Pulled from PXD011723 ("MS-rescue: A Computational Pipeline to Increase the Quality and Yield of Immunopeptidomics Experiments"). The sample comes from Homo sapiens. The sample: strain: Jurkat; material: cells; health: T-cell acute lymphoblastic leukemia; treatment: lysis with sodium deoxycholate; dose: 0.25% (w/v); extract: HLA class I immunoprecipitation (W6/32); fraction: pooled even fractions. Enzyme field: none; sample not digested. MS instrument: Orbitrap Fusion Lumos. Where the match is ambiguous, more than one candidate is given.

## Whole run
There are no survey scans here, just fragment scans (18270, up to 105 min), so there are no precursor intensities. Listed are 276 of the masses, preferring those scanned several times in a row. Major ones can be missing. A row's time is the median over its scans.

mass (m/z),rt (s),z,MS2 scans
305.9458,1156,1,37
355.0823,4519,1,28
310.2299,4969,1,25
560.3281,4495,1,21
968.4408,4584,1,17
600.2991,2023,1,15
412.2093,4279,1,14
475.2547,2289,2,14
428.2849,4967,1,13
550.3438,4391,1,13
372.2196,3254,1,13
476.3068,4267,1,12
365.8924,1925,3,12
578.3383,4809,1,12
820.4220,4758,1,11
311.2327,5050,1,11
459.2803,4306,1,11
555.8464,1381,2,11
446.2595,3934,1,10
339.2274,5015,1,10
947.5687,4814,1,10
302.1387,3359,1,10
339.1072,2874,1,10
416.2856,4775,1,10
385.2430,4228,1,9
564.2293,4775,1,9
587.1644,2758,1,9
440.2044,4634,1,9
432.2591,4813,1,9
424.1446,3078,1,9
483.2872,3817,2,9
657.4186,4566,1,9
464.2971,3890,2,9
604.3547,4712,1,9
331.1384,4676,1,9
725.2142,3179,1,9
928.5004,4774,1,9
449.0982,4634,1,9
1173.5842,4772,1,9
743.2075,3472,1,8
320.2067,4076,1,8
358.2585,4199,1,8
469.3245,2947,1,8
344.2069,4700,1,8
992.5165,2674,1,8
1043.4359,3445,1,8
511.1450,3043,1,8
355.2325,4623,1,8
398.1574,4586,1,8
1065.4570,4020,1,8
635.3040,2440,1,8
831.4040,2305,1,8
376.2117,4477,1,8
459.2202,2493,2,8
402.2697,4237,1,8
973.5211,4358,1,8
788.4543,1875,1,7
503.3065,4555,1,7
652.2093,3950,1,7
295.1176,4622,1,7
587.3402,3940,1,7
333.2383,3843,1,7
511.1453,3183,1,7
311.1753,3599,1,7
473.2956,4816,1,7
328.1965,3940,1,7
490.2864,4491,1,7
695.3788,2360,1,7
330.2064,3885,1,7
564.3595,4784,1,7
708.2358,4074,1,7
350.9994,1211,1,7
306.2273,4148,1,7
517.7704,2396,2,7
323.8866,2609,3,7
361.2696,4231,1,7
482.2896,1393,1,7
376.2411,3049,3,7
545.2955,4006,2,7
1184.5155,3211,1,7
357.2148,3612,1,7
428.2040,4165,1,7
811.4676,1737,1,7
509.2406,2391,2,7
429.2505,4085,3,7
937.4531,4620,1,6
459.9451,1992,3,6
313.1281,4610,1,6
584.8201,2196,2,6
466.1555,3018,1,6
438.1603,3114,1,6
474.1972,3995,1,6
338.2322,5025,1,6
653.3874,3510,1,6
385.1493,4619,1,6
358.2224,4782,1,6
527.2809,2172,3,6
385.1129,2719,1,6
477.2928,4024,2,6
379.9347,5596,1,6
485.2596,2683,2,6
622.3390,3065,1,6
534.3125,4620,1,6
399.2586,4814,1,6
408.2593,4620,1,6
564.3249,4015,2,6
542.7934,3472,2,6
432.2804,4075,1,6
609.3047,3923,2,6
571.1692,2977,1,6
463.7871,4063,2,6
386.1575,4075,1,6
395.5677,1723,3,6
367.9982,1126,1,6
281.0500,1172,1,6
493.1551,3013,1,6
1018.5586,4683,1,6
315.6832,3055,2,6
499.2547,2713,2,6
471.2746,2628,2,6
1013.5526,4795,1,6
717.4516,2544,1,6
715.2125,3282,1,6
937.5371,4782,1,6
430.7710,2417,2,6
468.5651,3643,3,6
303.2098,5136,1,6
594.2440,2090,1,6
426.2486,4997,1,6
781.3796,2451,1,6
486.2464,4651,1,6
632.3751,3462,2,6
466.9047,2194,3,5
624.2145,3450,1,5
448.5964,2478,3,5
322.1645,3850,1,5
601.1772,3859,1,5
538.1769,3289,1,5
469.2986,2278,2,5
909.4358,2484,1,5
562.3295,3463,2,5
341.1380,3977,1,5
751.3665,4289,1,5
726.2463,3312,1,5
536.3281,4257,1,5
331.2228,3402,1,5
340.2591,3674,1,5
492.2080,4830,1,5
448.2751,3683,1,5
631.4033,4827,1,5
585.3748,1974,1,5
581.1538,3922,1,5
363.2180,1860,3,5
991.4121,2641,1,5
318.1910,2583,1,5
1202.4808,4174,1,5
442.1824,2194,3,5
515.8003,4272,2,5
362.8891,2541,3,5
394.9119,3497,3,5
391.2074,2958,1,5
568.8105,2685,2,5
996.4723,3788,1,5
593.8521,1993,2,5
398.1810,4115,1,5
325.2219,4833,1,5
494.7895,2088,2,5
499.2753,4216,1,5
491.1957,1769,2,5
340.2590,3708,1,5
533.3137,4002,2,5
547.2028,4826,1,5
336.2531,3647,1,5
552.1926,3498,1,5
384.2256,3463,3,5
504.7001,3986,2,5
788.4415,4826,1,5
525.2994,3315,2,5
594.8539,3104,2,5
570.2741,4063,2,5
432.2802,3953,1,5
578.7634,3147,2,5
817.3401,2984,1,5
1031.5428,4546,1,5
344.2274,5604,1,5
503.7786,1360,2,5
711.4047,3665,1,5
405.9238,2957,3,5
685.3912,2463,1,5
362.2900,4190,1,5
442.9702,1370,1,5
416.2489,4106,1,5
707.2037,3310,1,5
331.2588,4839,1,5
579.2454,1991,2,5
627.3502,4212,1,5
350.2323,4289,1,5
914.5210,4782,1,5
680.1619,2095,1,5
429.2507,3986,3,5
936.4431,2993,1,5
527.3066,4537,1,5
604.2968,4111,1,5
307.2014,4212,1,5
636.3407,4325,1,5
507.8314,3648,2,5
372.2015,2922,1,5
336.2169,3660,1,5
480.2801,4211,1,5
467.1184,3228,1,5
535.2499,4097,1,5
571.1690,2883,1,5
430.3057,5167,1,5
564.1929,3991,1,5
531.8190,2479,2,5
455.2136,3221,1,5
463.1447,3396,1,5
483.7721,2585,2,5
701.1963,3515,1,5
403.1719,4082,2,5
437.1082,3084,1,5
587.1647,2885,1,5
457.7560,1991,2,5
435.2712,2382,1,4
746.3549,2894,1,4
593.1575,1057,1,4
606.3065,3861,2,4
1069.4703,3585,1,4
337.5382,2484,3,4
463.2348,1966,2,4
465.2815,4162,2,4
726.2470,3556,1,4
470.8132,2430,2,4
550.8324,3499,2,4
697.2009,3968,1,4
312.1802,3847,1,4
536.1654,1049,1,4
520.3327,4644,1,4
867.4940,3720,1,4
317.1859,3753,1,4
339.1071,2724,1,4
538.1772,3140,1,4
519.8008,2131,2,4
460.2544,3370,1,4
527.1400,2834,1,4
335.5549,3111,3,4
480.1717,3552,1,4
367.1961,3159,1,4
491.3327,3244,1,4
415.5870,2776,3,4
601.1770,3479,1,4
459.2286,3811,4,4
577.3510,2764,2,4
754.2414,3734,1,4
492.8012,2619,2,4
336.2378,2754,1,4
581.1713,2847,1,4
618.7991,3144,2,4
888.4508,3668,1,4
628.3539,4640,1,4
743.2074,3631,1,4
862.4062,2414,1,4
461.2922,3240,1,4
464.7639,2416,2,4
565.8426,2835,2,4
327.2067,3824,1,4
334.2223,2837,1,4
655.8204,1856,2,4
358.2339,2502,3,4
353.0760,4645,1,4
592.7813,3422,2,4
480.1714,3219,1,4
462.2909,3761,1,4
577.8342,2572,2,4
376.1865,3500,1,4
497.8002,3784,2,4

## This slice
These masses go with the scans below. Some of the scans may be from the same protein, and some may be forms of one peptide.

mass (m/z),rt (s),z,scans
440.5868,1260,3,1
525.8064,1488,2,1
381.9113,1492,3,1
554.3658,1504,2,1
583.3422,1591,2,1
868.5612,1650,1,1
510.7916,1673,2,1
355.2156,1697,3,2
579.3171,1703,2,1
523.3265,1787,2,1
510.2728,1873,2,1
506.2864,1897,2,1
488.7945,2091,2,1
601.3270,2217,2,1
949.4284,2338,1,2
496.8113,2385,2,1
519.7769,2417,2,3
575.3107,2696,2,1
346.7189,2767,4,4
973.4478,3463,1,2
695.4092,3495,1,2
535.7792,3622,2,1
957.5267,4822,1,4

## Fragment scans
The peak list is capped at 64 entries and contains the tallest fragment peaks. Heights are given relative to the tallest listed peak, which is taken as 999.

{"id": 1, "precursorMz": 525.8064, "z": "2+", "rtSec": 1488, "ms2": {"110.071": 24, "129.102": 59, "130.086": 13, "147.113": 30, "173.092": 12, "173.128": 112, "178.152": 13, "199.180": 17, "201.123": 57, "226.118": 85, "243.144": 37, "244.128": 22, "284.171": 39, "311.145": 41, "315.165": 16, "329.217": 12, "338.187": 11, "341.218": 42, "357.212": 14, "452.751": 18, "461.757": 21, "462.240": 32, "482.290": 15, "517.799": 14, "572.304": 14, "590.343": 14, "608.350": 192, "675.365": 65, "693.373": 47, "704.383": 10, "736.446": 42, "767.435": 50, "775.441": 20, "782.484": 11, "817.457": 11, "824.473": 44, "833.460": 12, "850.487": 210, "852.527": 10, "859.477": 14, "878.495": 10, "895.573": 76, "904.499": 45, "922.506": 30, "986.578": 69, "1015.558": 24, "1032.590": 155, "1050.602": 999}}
Candidates, best first:
- SLNKPNIHK | almost certain
Source protein: Zinc finger protein 251 (ZNF251, Q9BRH9)
Explained peaks: {"imm. H": 110.07, "y1-H2O": 129.10, "y1-NH3": 130.09, "y1": 147.11, "a2": 173.13, "b2": 201.12, "y2": 284.17, "b3": 315.17, "b8(2+)": 452.75, "y8(2+)": 482.29, "y5": 608.35, "y6": 736.45, "b7": 767.44, "y7-NH3": 833.46, "y7": 850.49, "b8": 904.50, "p": 1050.60}

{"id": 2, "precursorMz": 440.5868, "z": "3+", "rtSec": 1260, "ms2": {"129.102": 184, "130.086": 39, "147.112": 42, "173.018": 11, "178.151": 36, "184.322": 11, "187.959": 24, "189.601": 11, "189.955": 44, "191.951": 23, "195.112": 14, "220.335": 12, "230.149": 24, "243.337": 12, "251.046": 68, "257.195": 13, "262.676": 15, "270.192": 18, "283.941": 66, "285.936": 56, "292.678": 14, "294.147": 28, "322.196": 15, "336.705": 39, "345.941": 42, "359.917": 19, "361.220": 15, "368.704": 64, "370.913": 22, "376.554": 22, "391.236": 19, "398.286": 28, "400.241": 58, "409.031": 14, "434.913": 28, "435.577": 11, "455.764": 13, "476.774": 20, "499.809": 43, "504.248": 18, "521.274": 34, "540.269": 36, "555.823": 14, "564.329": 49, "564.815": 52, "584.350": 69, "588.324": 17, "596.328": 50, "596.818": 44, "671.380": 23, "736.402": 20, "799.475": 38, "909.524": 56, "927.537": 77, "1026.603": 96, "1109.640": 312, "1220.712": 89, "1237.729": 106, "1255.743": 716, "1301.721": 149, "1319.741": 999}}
Candidates, best first:
- RLKGESKQVM(+15.99)K | almost certain
Source protein: Utrophin (UTRN, P46939)
Explained peaks: {"y1-H2O": 129.10, "y1-NH3": 130.09, "y1": 147.11, "y2-CH4SO": 230.15, "b2": 270.19, "b5(2+)": 292.68, "y2": 294.15, "y6-CH4SO(2+)": 336.71, "y6(2+)": 368.70, "b7-H2O(2+)": 391.24, "b3": 398.29, "b7(2+)": 400.24, "p-NH3(3+)": 434.91, "y4-NH3": 504.25, "y4": 521.27, "b5": 584.35, "b6": 671.38, "y6": 736.40, "b7": 799.48, "b8-H2O": 909.52, "b8": 927.54, "b9": 1026.60, "b10-CH4SO": 1109.64, "p": 1319.74}

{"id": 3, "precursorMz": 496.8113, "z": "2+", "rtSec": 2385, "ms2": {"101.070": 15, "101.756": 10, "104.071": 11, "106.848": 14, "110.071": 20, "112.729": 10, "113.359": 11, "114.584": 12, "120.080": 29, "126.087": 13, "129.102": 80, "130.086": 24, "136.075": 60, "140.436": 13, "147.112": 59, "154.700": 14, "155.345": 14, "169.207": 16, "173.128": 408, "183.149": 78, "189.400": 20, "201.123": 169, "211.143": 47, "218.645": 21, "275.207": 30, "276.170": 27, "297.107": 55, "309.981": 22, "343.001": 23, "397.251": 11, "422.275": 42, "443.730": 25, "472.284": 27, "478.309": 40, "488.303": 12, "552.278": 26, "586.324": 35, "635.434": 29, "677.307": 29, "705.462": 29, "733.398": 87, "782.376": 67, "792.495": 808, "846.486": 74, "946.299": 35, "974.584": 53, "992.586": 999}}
Candidates, best first:
- TVSAVIFKK | almost certain
Source protein: Retinoblastoma-like protein 2 (RBL2, Q08999)
Explained peaks: {"imm. F": 120.08, "y1-H2O": 129.10, "y1-NH3": 130.09, "y1": 147.11, "a2": 173.13, "b2": 201.12, "y2": 275.21, "FK internal": 276.17, "y3": 422.28, "y6": 705.46, "y7": 792.50}

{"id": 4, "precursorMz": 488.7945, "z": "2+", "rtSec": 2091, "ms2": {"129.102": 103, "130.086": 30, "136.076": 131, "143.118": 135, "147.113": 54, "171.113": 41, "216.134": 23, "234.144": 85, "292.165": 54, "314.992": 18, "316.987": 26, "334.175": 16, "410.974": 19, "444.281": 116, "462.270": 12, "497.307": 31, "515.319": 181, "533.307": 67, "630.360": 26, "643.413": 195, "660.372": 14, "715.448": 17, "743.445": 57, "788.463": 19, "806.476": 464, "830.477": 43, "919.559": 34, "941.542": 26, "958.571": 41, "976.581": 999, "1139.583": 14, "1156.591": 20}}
Candidates, best first:
- GLYKAPLSK | almost certain
Source protein: Ubiquitin-associated domain-containing protein 2 (UBAC2, Q8NBM4)
Explained peaks: {"y1-H2O": 129.10, "y1-NH3": 130.09, "imm. Y": 136.08, "a2": 143.12, "y1": 147.11, "b2": 171.11, "y2-H2O": 216.13, "y2": 234.14, "YK internal": 292.17, "b3": 334.18, "y4": 444.28, "b4": 462.27, "y5-H2O": 497.31, "y5": 515.32, "b5": 533.31, "b6": 630.36, "y6": 643.41, "a7": 715.45, "b7": 743.45, "y7-H2O": 788.46, "y7": 806.48, "b8": 830.48, "y8": 919.56, "p": 976.58}

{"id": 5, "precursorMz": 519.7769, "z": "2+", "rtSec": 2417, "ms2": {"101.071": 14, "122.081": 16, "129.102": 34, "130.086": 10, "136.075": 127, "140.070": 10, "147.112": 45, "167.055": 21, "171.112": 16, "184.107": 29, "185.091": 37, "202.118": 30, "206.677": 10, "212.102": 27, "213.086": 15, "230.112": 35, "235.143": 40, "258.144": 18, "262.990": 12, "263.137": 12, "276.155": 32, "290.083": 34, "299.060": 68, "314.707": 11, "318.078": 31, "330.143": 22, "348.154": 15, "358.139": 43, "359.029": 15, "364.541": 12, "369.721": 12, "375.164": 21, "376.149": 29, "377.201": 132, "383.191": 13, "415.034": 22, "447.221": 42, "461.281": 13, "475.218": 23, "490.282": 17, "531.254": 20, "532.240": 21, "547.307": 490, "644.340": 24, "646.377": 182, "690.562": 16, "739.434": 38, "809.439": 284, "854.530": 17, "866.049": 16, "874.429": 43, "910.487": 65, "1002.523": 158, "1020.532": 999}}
Candidates, best first:
- QTYVGITEK | almost certain
Source protein: U5 small nuclear ribonucleoprotein 200 kDa helicase (SNRNP200, O75643)
Explained peaks: {"a1": 101.07, "y1-H2O": 129.10, "y1-NH3": 130.09, "imm. Y": 136.08, "y1": 147.11, "GI internal": 171.11, "a2": 202.12, "b2-H2O": 212.10, "b2-NH3": 213.09, "b2": 230.11, "YV-CO internal": 235.14, "y2-H2O": 258.14, "YV internal": 263.14, "y2": 276.16, "b3-H2O": 375.16, "b3-NH3": 376.15, "y3": 377.20, "b4-NH3": 475.22, "y4": 490.28, "b5-H2O": 531.25, "b5-NH3": 532.24, "y5": 547.31, "b6-H2O": 644.34, "y6": 646.38, "y7": 809.44, "b8-H2O": 874.43, "y8": 910.49}

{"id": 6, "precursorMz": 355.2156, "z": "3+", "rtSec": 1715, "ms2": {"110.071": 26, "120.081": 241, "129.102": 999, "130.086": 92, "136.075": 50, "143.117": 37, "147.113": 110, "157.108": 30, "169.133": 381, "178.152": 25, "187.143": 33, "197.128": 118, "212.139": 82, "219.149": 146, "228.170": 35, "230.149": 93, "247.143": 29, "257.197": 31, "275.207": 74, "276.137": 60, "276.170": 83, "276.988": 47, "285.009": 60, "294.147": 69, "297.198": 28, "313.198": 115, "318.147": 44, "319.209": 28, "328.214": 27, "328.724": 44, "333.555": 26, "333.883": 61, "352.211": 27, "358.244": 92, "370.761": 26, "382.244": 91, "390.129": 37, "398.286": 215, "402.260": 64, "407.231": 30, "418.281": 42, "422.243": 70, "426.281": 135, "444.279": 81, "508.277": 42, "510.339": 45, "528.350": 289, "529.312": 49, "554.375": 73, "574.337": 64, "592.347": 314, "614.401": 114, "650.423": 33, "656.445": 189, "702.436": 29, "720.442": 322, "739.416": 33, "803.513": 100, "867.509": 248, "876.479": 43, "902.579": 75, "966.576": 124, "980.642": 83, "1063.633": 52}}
Candidates, best first:
- PVFKGIM(+15.99)KK | almost certain
Source protein: ATP-dependent RNA helicase DDX54 (DDX54, Q8TDD1)
Explained peaks: {"imm. F": 120.08, "y1-H2O": 129.10, "y1-NH3": 130.09, "y1": 147.11, "a2": 169.13, "b2": 197.13, "y2-H2O": 257.20, "y2": 275.21, "GIM(+15.99) internal": 318.15, "p-CH4SO(3+)": 333.88, "y6-NH3(2+)": 352.21, "y3-CH4SO": 358.24, "y3": 422.24, "y5-CH4SO": 528.35, "b5": 529.31, "y5": 592.35, "y6-CH4SO": 656.45, "y6": 720.44, "y7-CH4SO": 803.51, "y7": 867.51, "y8-CH4SO": 902.58, "y8": 966.58, "p": 1063.63}

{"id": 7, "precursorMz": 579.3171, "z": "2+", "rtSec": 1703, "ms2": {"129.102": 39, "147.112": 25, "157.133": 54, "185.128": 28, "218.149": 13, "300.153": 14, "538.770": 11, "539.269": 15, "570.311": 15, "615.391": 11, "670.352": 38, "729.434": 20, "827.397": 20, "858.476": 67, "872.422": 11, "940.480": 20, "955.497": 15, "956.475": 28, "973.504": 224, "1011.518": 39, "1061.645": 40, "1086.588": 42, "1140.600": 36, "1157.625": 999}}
Candidates, best first:
- ALDENQRLAK | almost certain
Source protein: Large ribosomal subunit protein mL46 (MRPL46, Q9H2W6)
Explained peaks: {"y1-H2O": 129.10, "y1": 147.11, "a2": 157.13, "b2": 185.13, "y2": 218.15, "b3": 300.15, "p-H2O(2+)": 570.31, "y5": 615.39, "y6": 729.43, "b7": 827.40, "y7": 858.48, "b8": 940.48, "y8-H2O": 955.50, "y8-NH3": 956.48, "y8": 973.50, "b9": 1011.52, "y9": 1086.59, "p": 1157.63}

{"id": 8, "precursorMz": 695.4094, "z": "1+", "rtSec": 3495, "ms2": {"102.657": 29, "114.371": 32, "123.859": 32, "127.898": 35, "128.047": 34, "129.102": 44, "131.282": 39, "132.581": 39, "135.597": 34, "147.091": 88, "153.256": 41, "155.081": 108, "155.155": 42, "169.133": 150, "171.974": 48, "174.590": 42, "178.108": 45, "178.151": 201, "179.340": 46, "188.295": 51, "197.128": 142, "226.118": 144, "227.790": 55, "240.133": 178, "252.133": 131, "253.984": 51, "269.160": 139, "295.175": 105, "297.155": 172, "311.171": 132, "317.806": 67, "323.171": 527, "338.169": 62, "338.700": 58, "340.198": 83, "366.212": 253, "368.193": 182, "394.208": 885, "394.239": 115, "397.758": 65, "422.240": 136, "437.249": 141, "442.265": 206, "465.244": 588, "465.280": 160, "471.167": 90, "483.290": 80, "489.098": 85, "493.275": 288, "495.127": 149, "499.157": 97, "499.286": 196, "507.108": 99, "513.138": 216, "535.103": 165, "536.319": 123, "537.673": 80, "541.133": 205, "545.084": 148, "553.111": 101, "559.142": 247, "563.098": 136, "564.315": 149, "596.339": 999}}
Candidates, best first:
- VPGPAAAL | almost certain
Source protein: Proline-rich nuclear receptor coactivator 1 (PNRC1, Q12796)
Explained peaks: {"a2": 169.13, "b2": 197.13, "GPA internal": 226.12, "PAA internal": 240.13, "PGP internal": 252.13, "GPAA internal": 297.16, "PAAA internal": 311.17, "PGPA internal": 323.17, "PGPAA internal": 394.21, "b5": 422.24, "y5": 442.27, "PGPAAA internal": 465.24, "a6": 465.28, "b6": 493.28, "y6": 499.29, "a7": 536.32, "b7": 564.32, "y7": 596.34}

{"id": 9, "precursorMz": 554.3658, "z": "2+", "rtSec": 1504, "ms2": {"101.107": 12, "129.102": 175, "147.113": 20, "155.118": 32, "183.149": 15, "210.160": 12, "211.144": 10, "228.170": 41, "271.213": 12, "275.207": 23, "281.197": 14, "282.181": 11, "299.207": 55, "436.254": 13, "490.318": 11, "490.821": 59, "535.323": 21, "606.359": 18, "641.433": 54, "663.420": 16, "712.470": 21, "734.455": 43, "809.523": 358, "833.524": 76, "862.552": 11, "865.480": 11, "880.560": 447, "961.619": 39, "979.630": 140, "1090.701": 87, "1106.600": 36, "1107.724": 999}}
Candidates, best first:
- KVAPAPAVVKK | almost certain
Source protein: Large ribosomal subunit protein eL8 (RPL7A, P62424)
Explained peaks: {"a1": 101.11, "y1-H2O": 129.10, "y1": 147.11, "b2-H2O": 210.16, "b2-NH3": 211.14, "b2": 228.17, "a3": 271.21, "y2": 275.21, "b3-H2O": 281.20, "b3-NH3": 282.18, "b3": 299.21, "PAPAV internal": 436.25, "y10(2+)": 490.32, "PAPAVV internal": 535.32, "y6": 641.43, "y7": 712.47, "b8": 734.46, "y8": 809.52, "b9": 833.52, "y9": 880.56, "b10": 961.62, "y10": 979.63, "p": 1107.72}

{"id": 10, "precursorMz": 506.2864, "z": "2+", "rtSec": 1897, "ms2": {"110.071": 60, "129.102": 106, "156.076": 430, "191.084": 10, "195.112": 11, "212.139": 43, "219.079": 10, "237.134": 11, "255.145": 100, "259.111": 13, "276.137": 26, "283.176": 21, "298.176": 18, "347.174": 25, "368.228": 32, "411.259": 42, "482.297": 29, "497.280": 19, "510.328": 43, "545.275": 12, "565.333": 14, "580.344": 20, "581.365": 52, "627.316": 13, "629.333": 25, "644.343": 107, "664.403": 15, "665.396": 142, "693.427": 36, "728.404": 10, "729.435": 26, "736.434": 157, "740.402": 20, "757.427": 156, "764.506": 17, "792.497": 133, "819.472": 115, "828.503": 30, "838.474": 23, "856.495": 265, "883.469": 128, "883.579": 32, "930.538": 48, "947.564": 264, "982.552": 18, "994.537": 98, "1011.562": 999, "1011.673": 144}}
Candidates, best first:
- KM(+15.99)APTVLVH | almost certain
Source protein: BCL-6 corepressor (BCOR, Q6W2J9)
Explained peaks: {"imm. H": 110.07, "y1": 156.08, "M(+15.99)A-CO internal": 191.08, "b2-CH4SO": 212.14, "M(+15.99)A internal": 219.08, "y2-H2O": 237.13, "y2": 255.15, "b2-NH3": 259.11, "b2": 276.14, "b3-CH4SO": 283.18, "PTV internal": 298.18, "b3": 347.17, "y3": 368.23, "PTVL internal": 411.26, "p-H2O(2+)": 497.28, "PTVLV internal": 510.33, "b5": 545.28, "b6-CH4SO": 580.34, "b6-NH3": 627.32, "b6": 644.34, "y6": 665.40, "b7-CH4SO": 693.43, "a7": 729.44, "y7": 736.43, "b7-NH3": 740.40, "b7": 757.43, "b8-CH4SO": 792.50, "y8-CH4SO": 819.47, "a8": 828.50, "b8": 856.50, "y8": 883.47, "p": 1011.56}

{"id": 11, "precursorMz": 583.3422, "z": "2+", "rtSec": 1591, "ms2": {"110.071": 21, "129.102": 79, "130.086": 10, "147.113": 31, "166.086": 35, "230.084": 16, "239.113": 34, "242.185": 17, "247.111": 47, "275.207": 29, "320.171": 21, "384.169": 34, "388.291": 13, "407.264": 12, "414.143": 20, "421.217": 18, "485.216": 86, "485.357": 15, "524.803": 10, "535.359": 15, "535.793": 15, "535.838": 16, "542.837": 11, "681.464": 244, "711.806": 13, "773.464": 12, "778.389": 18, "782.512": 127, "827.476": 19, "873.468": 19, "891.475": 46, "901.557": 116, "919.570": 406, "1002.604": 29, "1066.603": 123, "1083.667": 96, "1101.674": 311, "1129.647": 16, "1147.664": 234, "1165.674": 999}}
Candidates, best first:
- VM(+15.99)HTPPVLKK | almost certain
Source protein: Proliferation marker protein Ki-67 (MKI67, P46013)
Explained peaks: {"imm. H": 110.07, "y1-H2O": 129.10, "y1-NH3": 130.09, "y1": 147.11, "HT internal": 239.11, "LK internal": 242.19, "b2": 247.11, "y2": 275.21, "b3-CH4SO": 320.17, "b3": 384.17, "y3": 388.29, "PPVL internal": 407.26, "b4-CH4SO": 421.22, "b4": 485.22, "y9-H2O(2+)": 524.80, "PPVLK internal": 535.36, "y6": 681.46, "b7": 778.39, "y7": 782.51, "b8-CH4SO": 827.48, "b8-H2O": 873.47, "b8": 891.48, "y8-H2O": 901.56, "y8": 919.57, "y9-CH4SO": 1002.60, "y9": 1066.60, "p": 1165.67}

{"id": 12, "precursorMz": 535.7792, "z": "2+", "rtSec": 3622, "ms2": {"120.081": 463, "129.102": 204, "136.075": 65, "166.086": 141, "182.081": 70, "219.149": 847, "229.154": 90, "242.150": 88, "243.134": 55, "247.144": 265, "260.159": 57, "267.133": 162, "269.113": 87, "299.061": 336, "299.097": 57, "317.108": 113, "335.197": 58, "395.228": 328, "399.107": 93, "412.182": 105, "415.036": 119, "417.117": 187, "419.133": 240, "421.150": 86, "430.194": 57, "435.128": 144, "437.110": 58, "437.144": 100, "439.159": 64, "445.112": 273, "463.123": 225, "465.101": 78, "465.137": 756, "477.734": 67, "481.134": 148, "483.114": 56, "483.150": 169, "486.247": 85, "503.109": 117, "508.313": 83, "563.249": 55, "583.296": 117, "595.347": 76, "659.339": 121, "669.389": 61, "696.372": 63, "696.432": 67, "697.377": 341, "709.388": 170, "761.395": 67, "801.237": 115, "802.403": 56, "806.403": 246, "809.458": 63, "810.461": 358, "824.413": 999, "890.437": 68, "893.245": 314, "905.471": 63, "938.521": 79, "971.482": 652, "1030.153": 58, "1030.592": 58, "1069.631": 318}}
Candidates, best first:
- VFDNSIKTF | almost certain
Source protein: Tau-tubulin kinase 2 (TTBK2, Q6IQ55)
Explained peaks: {"imm. F": 120.08, "y1": 166.09, "a2": 219.15, "b2": 247.14, "y2": 267.13, "DNS-H2O internal": 299.10, "DNS internal": 317.11, "y3": 395.23, "DNSI internal": 430.19, "y8-NH3(2+)": 477.73, "y8(2+)": 486.25, "y4": 508.31, "b5": 563.25, "y5": 595.35, "y6": 709.39, "y7-H2O": 806.40, "y7": 824.41, "b8": 905.47, "y8": 971.48}

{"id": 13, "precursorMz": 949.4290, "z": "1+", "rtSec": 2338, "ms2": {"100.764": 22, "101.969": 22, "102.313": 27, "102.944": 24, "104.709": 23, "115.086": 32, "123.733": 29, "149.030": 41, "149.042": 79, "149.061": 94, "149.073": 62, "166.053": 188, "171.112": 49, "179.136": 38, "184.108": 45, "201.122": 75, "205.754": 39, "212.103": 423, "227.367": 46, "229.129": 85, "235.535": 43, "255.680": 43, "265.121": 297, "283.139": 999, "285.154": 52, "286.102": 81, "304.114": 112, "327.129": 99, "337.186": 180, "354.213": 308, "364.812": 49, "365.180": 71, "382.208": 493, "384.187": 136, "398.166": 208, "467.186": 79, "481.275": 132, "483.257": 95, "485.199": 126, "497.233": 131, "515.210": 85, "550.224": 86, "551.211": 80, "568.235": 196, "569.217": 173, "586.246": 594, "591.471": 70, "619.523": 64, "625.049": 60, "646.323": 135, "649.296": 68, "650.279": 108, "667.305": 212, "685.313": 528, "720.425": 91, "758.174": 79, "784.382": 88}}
Candidates, best first:
- TSDPNAVVM(+15.99) | almost certain
Source protein: Haloacid dehalogenase-like hydrolase domain-containing protein 2 (HDHD2, Q9H0R4)
Explained peaks: {"y1": 166.05, "y2-CH4SO": 201.12, "y2": 265.12, "PNA internal": 283.14, "NAV internal": 285.15, "b3": 304.11, "DPN internal": 327.13, "PNAV internal": 382.21, "DPNA internal": 398.17, "PNAVV internal": 481.28, "b5": 515.21, "b6-H2O": 568.24, "b6-NH3": 569.22, "b6": 586.25, "y6": 646.32, "b7-H2O": 667.31, "b7": 685.31, "b8": 784.38}

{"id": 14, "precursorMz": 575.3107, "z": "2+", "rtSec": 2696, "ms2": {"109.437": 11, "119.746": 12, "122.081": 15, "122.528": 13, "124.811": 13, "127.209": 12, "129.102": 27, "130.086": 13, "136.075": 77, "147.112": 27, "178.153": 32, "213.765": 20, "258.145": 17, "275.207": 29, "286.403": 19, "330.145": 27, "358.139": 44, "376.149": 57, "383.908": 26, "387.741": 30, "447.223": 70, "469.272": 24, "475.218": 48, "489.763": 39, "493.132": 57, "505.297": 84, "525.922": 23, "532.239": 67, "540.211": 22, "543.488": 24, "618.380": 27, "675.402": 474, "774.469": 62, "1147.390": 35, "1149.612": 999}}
Candidates, best first:
- (-17.03)-QTYVGITEKK | almost certain
Source protein: U5 small nuclear ribonucleoprotein 200 kDa helicase (SNRNP200, O75643)
Explained peaks: {"y1-H2O": 129.10, "y1-NH3": 130.09, "imm. Y": 136.08, "y1": 147.11, "EK internal": 258.15, "y2": 275.21, "b3-H2O": 358.14, "b3": 376.15, "y7(2+)": 387.74, "a4": 447.22, "y8(2+)": 469.27, "b4": 475.22, "y4": 505.30, "b5": 532.24, "y5": 618.38, "y6": 675.40, "y7": 774.47, "p": 1149.61}

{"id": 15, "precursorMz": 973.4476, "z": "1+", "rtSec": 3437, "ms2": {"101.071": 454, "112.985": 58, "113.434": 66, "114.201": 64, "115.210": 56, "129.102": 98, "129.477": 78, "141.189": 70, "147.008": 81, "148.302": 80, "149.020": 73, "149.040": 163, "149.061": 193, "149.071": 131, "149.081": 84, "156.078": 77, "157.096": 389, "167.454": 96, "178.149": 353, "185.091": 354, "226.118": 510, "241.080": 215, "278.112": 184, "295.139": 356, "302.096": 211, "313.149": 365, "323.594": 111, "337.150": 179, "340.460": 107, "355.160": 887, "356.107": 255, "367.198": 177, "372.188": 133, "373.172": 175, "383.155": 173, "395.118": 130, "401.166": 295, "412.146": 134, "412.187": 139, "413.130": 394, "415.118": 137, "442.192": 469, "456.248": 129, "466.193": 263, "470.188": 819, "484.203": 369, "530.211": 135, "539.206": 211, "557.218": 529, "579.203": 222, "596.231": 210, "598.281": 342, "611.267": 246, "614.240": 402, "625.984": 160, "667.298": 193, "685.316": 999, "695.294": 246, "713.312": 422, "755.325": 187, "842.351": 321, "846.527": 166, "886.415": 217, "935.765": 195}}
Candidates, best first:
- SPQEDGVEL | almost certain
Source protein: DNA topoisomerase 2-alpha (TOP2A, P11388)
Explained peaks: {"imm. Q": 101.07, "a2": 157.10, "b2": 185.09, "EDG internal": 302.10, "b3": 313.15, "PQE-H2O internal": 337.15, "PQE internal": 355.16, "EDGV internal": 401.17, "b4": 442.19, "PQED internal": 470.19, "b5-H2O": 539.21, "b5": 557.22, "b6-H2O": 596.23, "b6": 614.24, "a7": 685.32, "b7-H2O": 695.29, "b7": 713.31, "b8": 842.35, "y8": 886.42}

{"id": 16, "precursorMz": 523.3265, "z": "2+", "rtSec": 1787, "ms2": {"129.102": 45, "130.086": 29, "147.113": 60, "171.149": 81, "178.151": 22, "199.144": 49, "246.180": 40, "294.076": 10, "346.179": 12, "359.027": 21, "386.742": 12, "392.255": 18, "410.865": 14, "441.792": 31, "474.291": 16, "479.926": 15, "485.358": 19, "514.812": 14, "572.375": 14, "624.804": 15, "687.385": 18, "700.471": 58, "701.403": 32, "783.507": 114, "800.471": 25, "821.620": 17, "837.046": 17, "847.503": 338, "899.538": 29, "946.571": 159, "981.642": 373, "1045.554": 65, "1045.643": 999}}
Candidates, best first:
- VVM(+15.99)KNVLVK | almost certain
Source protein: CLOCK-interacting pacemaker (CIPC, Q9C0C6)
Explained peaks: {"y1-H2O": 129.10, "y1-NH3": 130.09, "y1": 147.11, "a2": 171.15, "b2": 199.14, "y2": 246.18, "b3": 346.18, "p-NH3(2+)": 514.81, "y5": 572.38, "b6": 687.39, "y6": 700.47, "y7-CH4SO": 783.51, "b7": 800.47, "y7": 847.50, "b8": 899.54, "y8": 946.57, "p": 1045.64}

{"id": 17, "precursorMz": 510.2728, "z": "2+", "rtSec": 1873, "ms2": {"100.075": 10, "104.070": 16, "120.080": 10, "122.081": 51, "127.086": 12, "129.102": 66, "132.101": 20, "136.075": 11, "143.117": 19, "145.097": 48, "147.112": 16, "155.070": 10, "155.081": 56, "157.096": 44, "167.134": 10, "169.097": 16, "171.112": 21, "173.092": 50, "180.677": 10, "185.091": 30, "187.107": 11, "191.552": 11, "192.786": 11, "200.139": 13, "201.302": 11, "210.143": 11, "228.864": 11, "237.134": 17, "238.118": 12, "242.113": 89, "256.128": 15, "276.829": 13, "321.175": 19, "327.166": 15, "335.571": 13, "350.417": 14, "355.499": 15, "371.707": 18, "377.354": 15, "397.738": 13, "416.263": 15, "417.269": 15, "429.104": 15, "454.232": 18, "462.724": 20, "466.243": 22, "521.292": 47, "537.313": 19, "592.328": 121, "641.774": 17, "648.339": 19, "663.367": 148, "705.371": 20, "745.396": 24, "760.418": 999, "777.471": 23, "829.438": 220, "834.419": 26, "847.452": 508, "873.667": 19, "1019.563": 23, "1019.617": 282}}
Candidates, best first:
- ATSPAASLSSK | almost certain
Source protein: Homeobox protein SIX6 (SIX6, O95475)
Explained peaks: {"y1-H2O": 129.10, "a2": 145.10, "y1": 147.11, "b2-H2O": 155.08, "SP-CO internal": 157.10, "PA internal": 169.10, "b2": 173.09, "SP internal": 185.09, "SPA-H2O internal": 238.12, "b3-H2O": 242.11, "SPA internal": 256.13, "y3": 321.18, "SPAA internal": 327.17, "y8-H2O(2+)": 371.71, "y10-NH3(2+)": 466.24, "y5": 521.29, "y6": 592.33, "y7": 663.37, "y8": 760.42, "y9-H2O": 829.44, "y9": 847.45}

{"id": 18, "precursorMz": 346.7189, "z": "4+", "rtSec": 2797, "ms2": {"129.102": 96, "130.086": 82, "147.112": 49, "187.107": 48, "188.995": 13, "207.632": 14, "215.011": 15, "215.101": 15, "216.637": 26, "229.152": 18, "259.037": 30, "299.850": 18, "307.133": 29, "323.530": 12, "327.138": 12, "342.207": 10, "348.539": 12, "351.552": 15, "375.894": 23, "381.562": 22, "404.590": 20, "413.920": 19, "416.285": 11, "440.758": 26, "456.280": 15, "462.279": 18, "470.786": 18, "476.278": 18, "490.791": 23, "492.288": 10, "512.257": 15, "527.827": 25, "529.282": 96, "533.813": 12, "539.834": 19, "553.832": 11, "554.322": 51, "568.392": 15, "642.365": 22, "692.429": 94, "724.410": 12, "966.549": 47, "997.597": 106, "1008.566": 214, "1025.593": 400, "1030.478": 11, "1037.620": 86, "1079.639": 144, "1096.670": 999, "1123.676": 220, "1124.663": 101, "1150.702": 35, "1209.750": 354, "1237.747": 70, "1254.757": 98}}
Candidates, best first:
- RTRDLVRAGVLK | almost certain
Source protein: Small ribosomal subunit protein mS23 (MRPS23, Q9Y3D9)
Explained peaks: {"y1-H2O": 129.10, "y1-NH3": 130.09, "y1": 147.11, "b3(2+)": 207.63, "b7(3+)": 299.85, "b8(3+)": 323.53, "y4": 416.29, "b7-NH3(2+)": 440.76, "b8-NH3(2+)": 476.28, "b4-NH3": 512.26, "b4": 529.28, "b10-H2O(2+)": 553.83, "b10-NH3(2+)": 554.32, "b5": 642.37, "p(2+)": 692.43, "b6-NH3": 724.41, "a9": 997.60, "b9-NH3": 1008.57, "b9": 1025.59, "a10": 1096.67, "b10": 1124.66, "y11-H2O": 1209.75, "b11": 1237.75}

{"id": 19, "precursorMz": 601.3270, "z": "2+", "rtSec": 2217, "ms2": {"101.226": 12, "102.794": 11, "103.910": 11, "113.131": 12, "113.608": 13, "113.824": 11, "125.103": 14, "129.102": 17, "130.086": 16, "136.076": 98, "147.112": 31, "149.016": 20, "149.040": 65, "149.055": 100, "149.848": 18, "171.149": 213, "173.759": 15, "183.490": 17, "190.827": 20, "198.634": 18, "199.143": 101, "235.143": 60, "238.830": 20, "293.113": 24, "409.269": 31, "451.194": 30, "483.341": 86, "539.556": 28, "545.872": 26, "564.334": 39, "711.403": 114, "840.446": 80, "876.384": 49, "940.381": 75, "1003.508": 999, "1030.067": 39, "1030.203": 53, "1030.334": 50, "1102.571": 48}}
Candidates, best first:
- VVYEFSTTKK | almost certain
Source protein: Little elongation complex subunit 1 (ICE1, Q9Y2F5)
Explained peaks: {"y1-H2O": 129.10, "y1-NH3": 130.09, "imm. Y": 136.08, "y1": 147.11, "a2": 171.15, "b2": 199.14, "YE internal": 293.11, "y5": 564.33, "y6": 711.40, "y7": 840.45, "y8": 1003.51, "y9": 1102.57}

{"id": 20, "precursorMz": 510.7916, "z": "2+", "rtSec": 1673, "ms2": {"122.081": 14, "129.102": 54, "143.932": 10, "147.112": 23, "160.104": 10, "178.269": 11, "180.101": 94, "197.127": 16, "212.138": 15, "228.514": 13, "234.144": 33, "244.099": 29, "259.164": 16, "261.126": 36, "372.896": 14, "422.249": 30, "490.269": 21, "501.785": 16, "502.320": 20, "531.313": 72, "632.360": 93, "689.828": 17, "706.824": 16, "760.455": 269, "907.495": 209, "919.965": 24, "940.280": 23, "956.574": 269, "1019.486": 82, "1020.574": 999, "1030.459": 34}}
Candidates, best first:
- LM(+15.99)KTPSISK | almost certain
Source protein: Rho GTPase-activating protein 45 (ARHGAP45, Q92619)
Explained peaks: {"y1-H2O": 129.10, "y1": 147.11, "b2-CH4SO": 197.13, "y2": 234.14, "b2": 261.13, "b4": 490.27, "p-H2O(2+)": 501.79, "y5": 531.31, "y6": 632.36, "y7": 760.46, "y8": 907.50, "p": 1020.57}

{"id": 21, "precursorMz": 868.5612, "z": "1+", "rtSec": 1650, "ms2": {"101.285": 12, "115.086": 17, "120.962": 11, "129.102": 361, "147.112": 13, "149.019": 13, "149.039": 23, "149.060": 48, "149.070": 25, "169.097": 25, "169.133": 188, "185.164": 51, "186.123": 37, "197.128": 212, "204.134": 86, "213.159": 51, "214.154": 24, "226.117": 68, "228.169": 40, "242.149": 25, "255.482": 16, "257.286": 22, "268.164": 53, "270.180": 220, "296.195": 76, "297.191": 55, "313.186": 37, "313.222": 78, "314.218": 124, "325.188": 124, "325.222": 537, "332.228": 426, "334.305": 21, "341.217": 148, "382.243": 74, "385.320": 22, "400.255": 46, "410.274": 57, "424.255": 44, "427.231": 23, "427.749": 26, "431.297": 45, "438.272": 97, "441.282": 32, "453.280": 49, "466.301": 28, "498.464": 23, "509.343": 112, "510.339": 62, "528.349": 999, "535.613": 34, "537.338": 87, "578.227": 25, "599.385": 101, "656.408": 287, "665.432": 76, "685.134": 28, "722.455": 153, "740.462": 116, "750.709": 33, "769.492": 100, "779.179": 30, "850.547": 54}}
Candidates, best first:
- VLGAPVKGK | almost certain
Source protein: Probable ATP-dependent RNA helicase DDX56 (DDX56, Q9NY93)
Explained peaks: {"y1-H2O": 129.10, "y1": 147.11, "AP internal": 169.10, "PV-CO internal": 169.13, "a2": 185.16, "y2-H2O": 186.12, "PV internal": 197.13, "y2": 204.13, "b2": 213.16, "GAP internal": 226.12, "VK internal": 228.17, "LGA internal": 242.15, "APV internal": 268.16, "b3": 270.18, "a4": 313.22, "y3-H2O": 314.22, "GAPV internal": 325.19, "PVK internal": 325.22, "y3": 332.23, "b4": 341.22, "PVKG internal": 382.24, "a5": 410.27, "y4": 431.30, "b5": 438.27, "a6": 509.34, "y5": 528.35, "b6": 537.34, "y6": 599.39, "y7": 656.41, "b7": 665.43, "b8": 722.46, "y8": 769.49, "p-H2O": 850.55}

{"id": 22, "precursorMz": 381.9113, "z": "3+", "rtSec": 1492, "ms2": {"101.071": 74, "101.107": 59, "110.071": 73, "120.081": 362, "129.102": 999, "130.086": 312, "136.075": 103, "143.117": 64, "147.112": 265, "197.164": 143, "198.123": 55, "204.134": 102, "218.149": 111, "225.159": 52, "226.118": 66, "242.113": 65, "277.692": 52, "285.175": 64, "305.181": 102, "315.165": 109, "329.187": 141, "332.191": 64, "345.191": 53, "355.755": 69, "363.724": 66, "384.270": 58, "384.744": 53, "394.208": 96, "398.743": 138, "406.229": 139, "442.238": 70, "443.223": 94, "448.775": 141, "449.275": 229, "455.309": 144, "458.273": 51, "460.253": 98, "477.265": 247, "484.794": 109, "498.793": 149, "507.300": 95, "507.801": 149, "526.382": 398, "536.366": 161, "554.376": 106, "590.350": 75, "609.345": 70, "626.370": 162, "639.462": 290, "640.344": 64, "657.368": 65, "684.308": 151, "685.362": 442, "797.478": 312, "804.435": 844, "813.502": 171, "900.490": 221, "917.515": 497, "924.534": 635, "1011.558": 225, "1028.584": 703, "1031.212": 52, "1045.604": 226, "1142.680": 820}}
Candidates, best first:
- AVRKVLATSAK | highly likely
Source protein: Protein SERAC1 (SERAC1, Q96JX3)
Explained peaks: {"imm. K": 101.11, "y1-H2O": 129.10, "y1-NH3": 130.09, "a2": 143.12, "y1": 147.11, "y2": 218.15, "b5(2+)": 277.69, "y3": 305.18, "y4": 406.23, "b4": 455.31, "y5": 477.27, "a5": 526.38, "b5-H2O": 536.37, "b5": 554.38, "y6": 590.35}

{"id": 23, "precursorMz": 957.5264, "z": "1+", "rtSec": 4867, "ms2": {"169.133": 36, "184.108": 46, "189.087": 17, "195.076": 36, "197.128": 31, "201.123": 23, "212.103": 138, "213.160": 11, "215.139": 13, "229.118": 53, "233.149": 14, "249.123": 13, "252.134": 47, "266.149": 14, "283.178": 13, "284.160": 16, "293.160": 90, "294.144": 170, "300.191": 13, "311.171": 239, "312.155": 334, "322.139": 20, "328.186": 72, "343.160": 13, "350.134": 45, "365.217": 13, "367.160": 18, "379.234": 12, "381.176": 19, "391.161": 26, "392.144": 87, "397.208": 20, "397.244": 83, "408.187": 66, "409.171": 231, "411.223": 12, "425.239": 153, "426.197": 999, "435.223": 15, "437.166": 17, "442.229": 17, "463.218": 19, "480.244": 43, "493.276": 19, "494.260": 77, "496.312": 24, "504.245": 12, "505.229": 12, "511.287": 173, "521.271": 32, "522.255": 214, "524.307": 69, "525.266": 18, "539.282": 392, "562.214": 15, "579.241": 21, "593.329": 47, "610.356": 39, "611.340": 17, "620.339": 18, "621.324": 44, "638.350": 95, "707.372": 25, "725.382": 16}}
Candidates, best first:
- NPVDIVSTL | almost certain
Source protein: Histone acetyltransferase KAT7 (KAT7, O95251)
Explained peaks: {"PV-CO internal": 169.13, "a2": 184.11, "ST internal": 189.09, "PV internal": 197.13, "DI-CO internal": 201.12, "b2": 212.10, "IV internal": 213.16, "y2-H2O": 215.14, "DI internal": 229.12, "y2": 233.15, "a3": 283.18, "IVS internal": 300.19, "b3": 311.17, "PVD internal": 312.16, "VDI internal": 328.19, "b4-H2O": 408.19, "b4-NH3": 409.17, "PVDI internal": 425.24, "b4": 426.20, "a5": 511.29, "b5-H2O": 521.27, "b5-NH3": 522.26, "PVDIV internal": 524.31, "b5": 539.28, "a6": 610.36, "PVDIVS internal": 611.34, "b6-H2O": 620.34, "b6-NH3": 621.32, "b6": 638.35, "b7-H2O": 707.37, "b7": 725.38}

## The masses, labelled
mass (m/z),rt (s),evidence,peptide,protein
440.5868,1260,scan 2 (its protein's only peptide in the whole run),RLKGESKQVM(+15.99)K,UTRN (rests on one peptide)
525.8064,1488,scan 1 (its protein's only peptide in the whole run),SLNKPNIHK,ZNF251 (rests on one peptide)
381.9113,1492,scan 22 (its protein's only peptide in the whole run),AVRKVLATSAK,SERAC1 (rests on one peptide)
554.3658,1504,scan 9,KVAPAPAVVKK,RPL7A
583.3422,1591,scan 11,VM(+15.99)HTPPVLKK,MKI67
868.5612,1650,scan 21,VLGAPVKGK,DDX56
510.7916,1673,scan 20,LM(+15.99)KTPSISK,ARHGAP45
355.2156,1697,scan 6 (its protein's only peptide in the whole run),PVFKGIM(+15.99)KK,DDX54 (rests on one peptide)
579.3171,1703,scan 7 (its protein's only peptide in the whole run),ALDENQRLAK,MRPL46 (rests on one peptide)
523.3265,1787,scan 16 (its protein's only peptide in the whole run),VVM(+15.99)KNVLVK,CIPC (rests on one peptide)
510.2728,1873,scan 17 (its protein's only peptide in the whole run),ATSPAASLSSK,SIX6 (rests on one peptide)
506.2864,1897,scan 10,KM(+15.99)APTVLVH,BCOR
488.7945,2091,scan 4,GLYKAPLSK,UBAC2
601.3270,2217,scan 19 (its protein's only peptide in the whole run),VVYEFSTTKK,ICE1 (rests on one peptide)
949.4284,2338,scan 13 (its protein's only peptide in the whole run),TSDPNAVVM(+15.99),HDHD2 (rests on one peptide)
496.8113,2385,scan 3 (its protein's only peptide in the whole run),TVSAVIFKK,RBL2 (rests on one peptide)
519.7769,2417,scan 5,QTYVGITEK,SNRNP200
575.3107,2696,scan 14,(-17.03)-QTYVGITEKK,SNRNP200
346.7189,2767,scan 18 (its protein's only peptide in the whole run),RTRDLVRAGVLK,MRPS23 (rests on one peptide)
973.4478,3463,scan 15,SPQEDGVEL,TOP2A
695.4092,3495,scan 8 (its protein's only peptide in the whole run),VPGPAAAL,PNRC1 (rests on one peptide)
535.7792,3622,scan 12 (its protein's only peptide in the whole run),VFDNSIKTF,TTBK2 (rests on one peptide)
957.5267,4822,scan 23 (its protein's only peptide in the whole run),NPVDIVSTL,KAT7 (rests on one peptide)

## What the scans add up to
- Scans 5 and 14: 2 peptides of U5 small nuclear ribonucleoprotein 200 kDa helicase (SNRNP200, O75643). These scans cover residues 687-696 of its 2136 residues.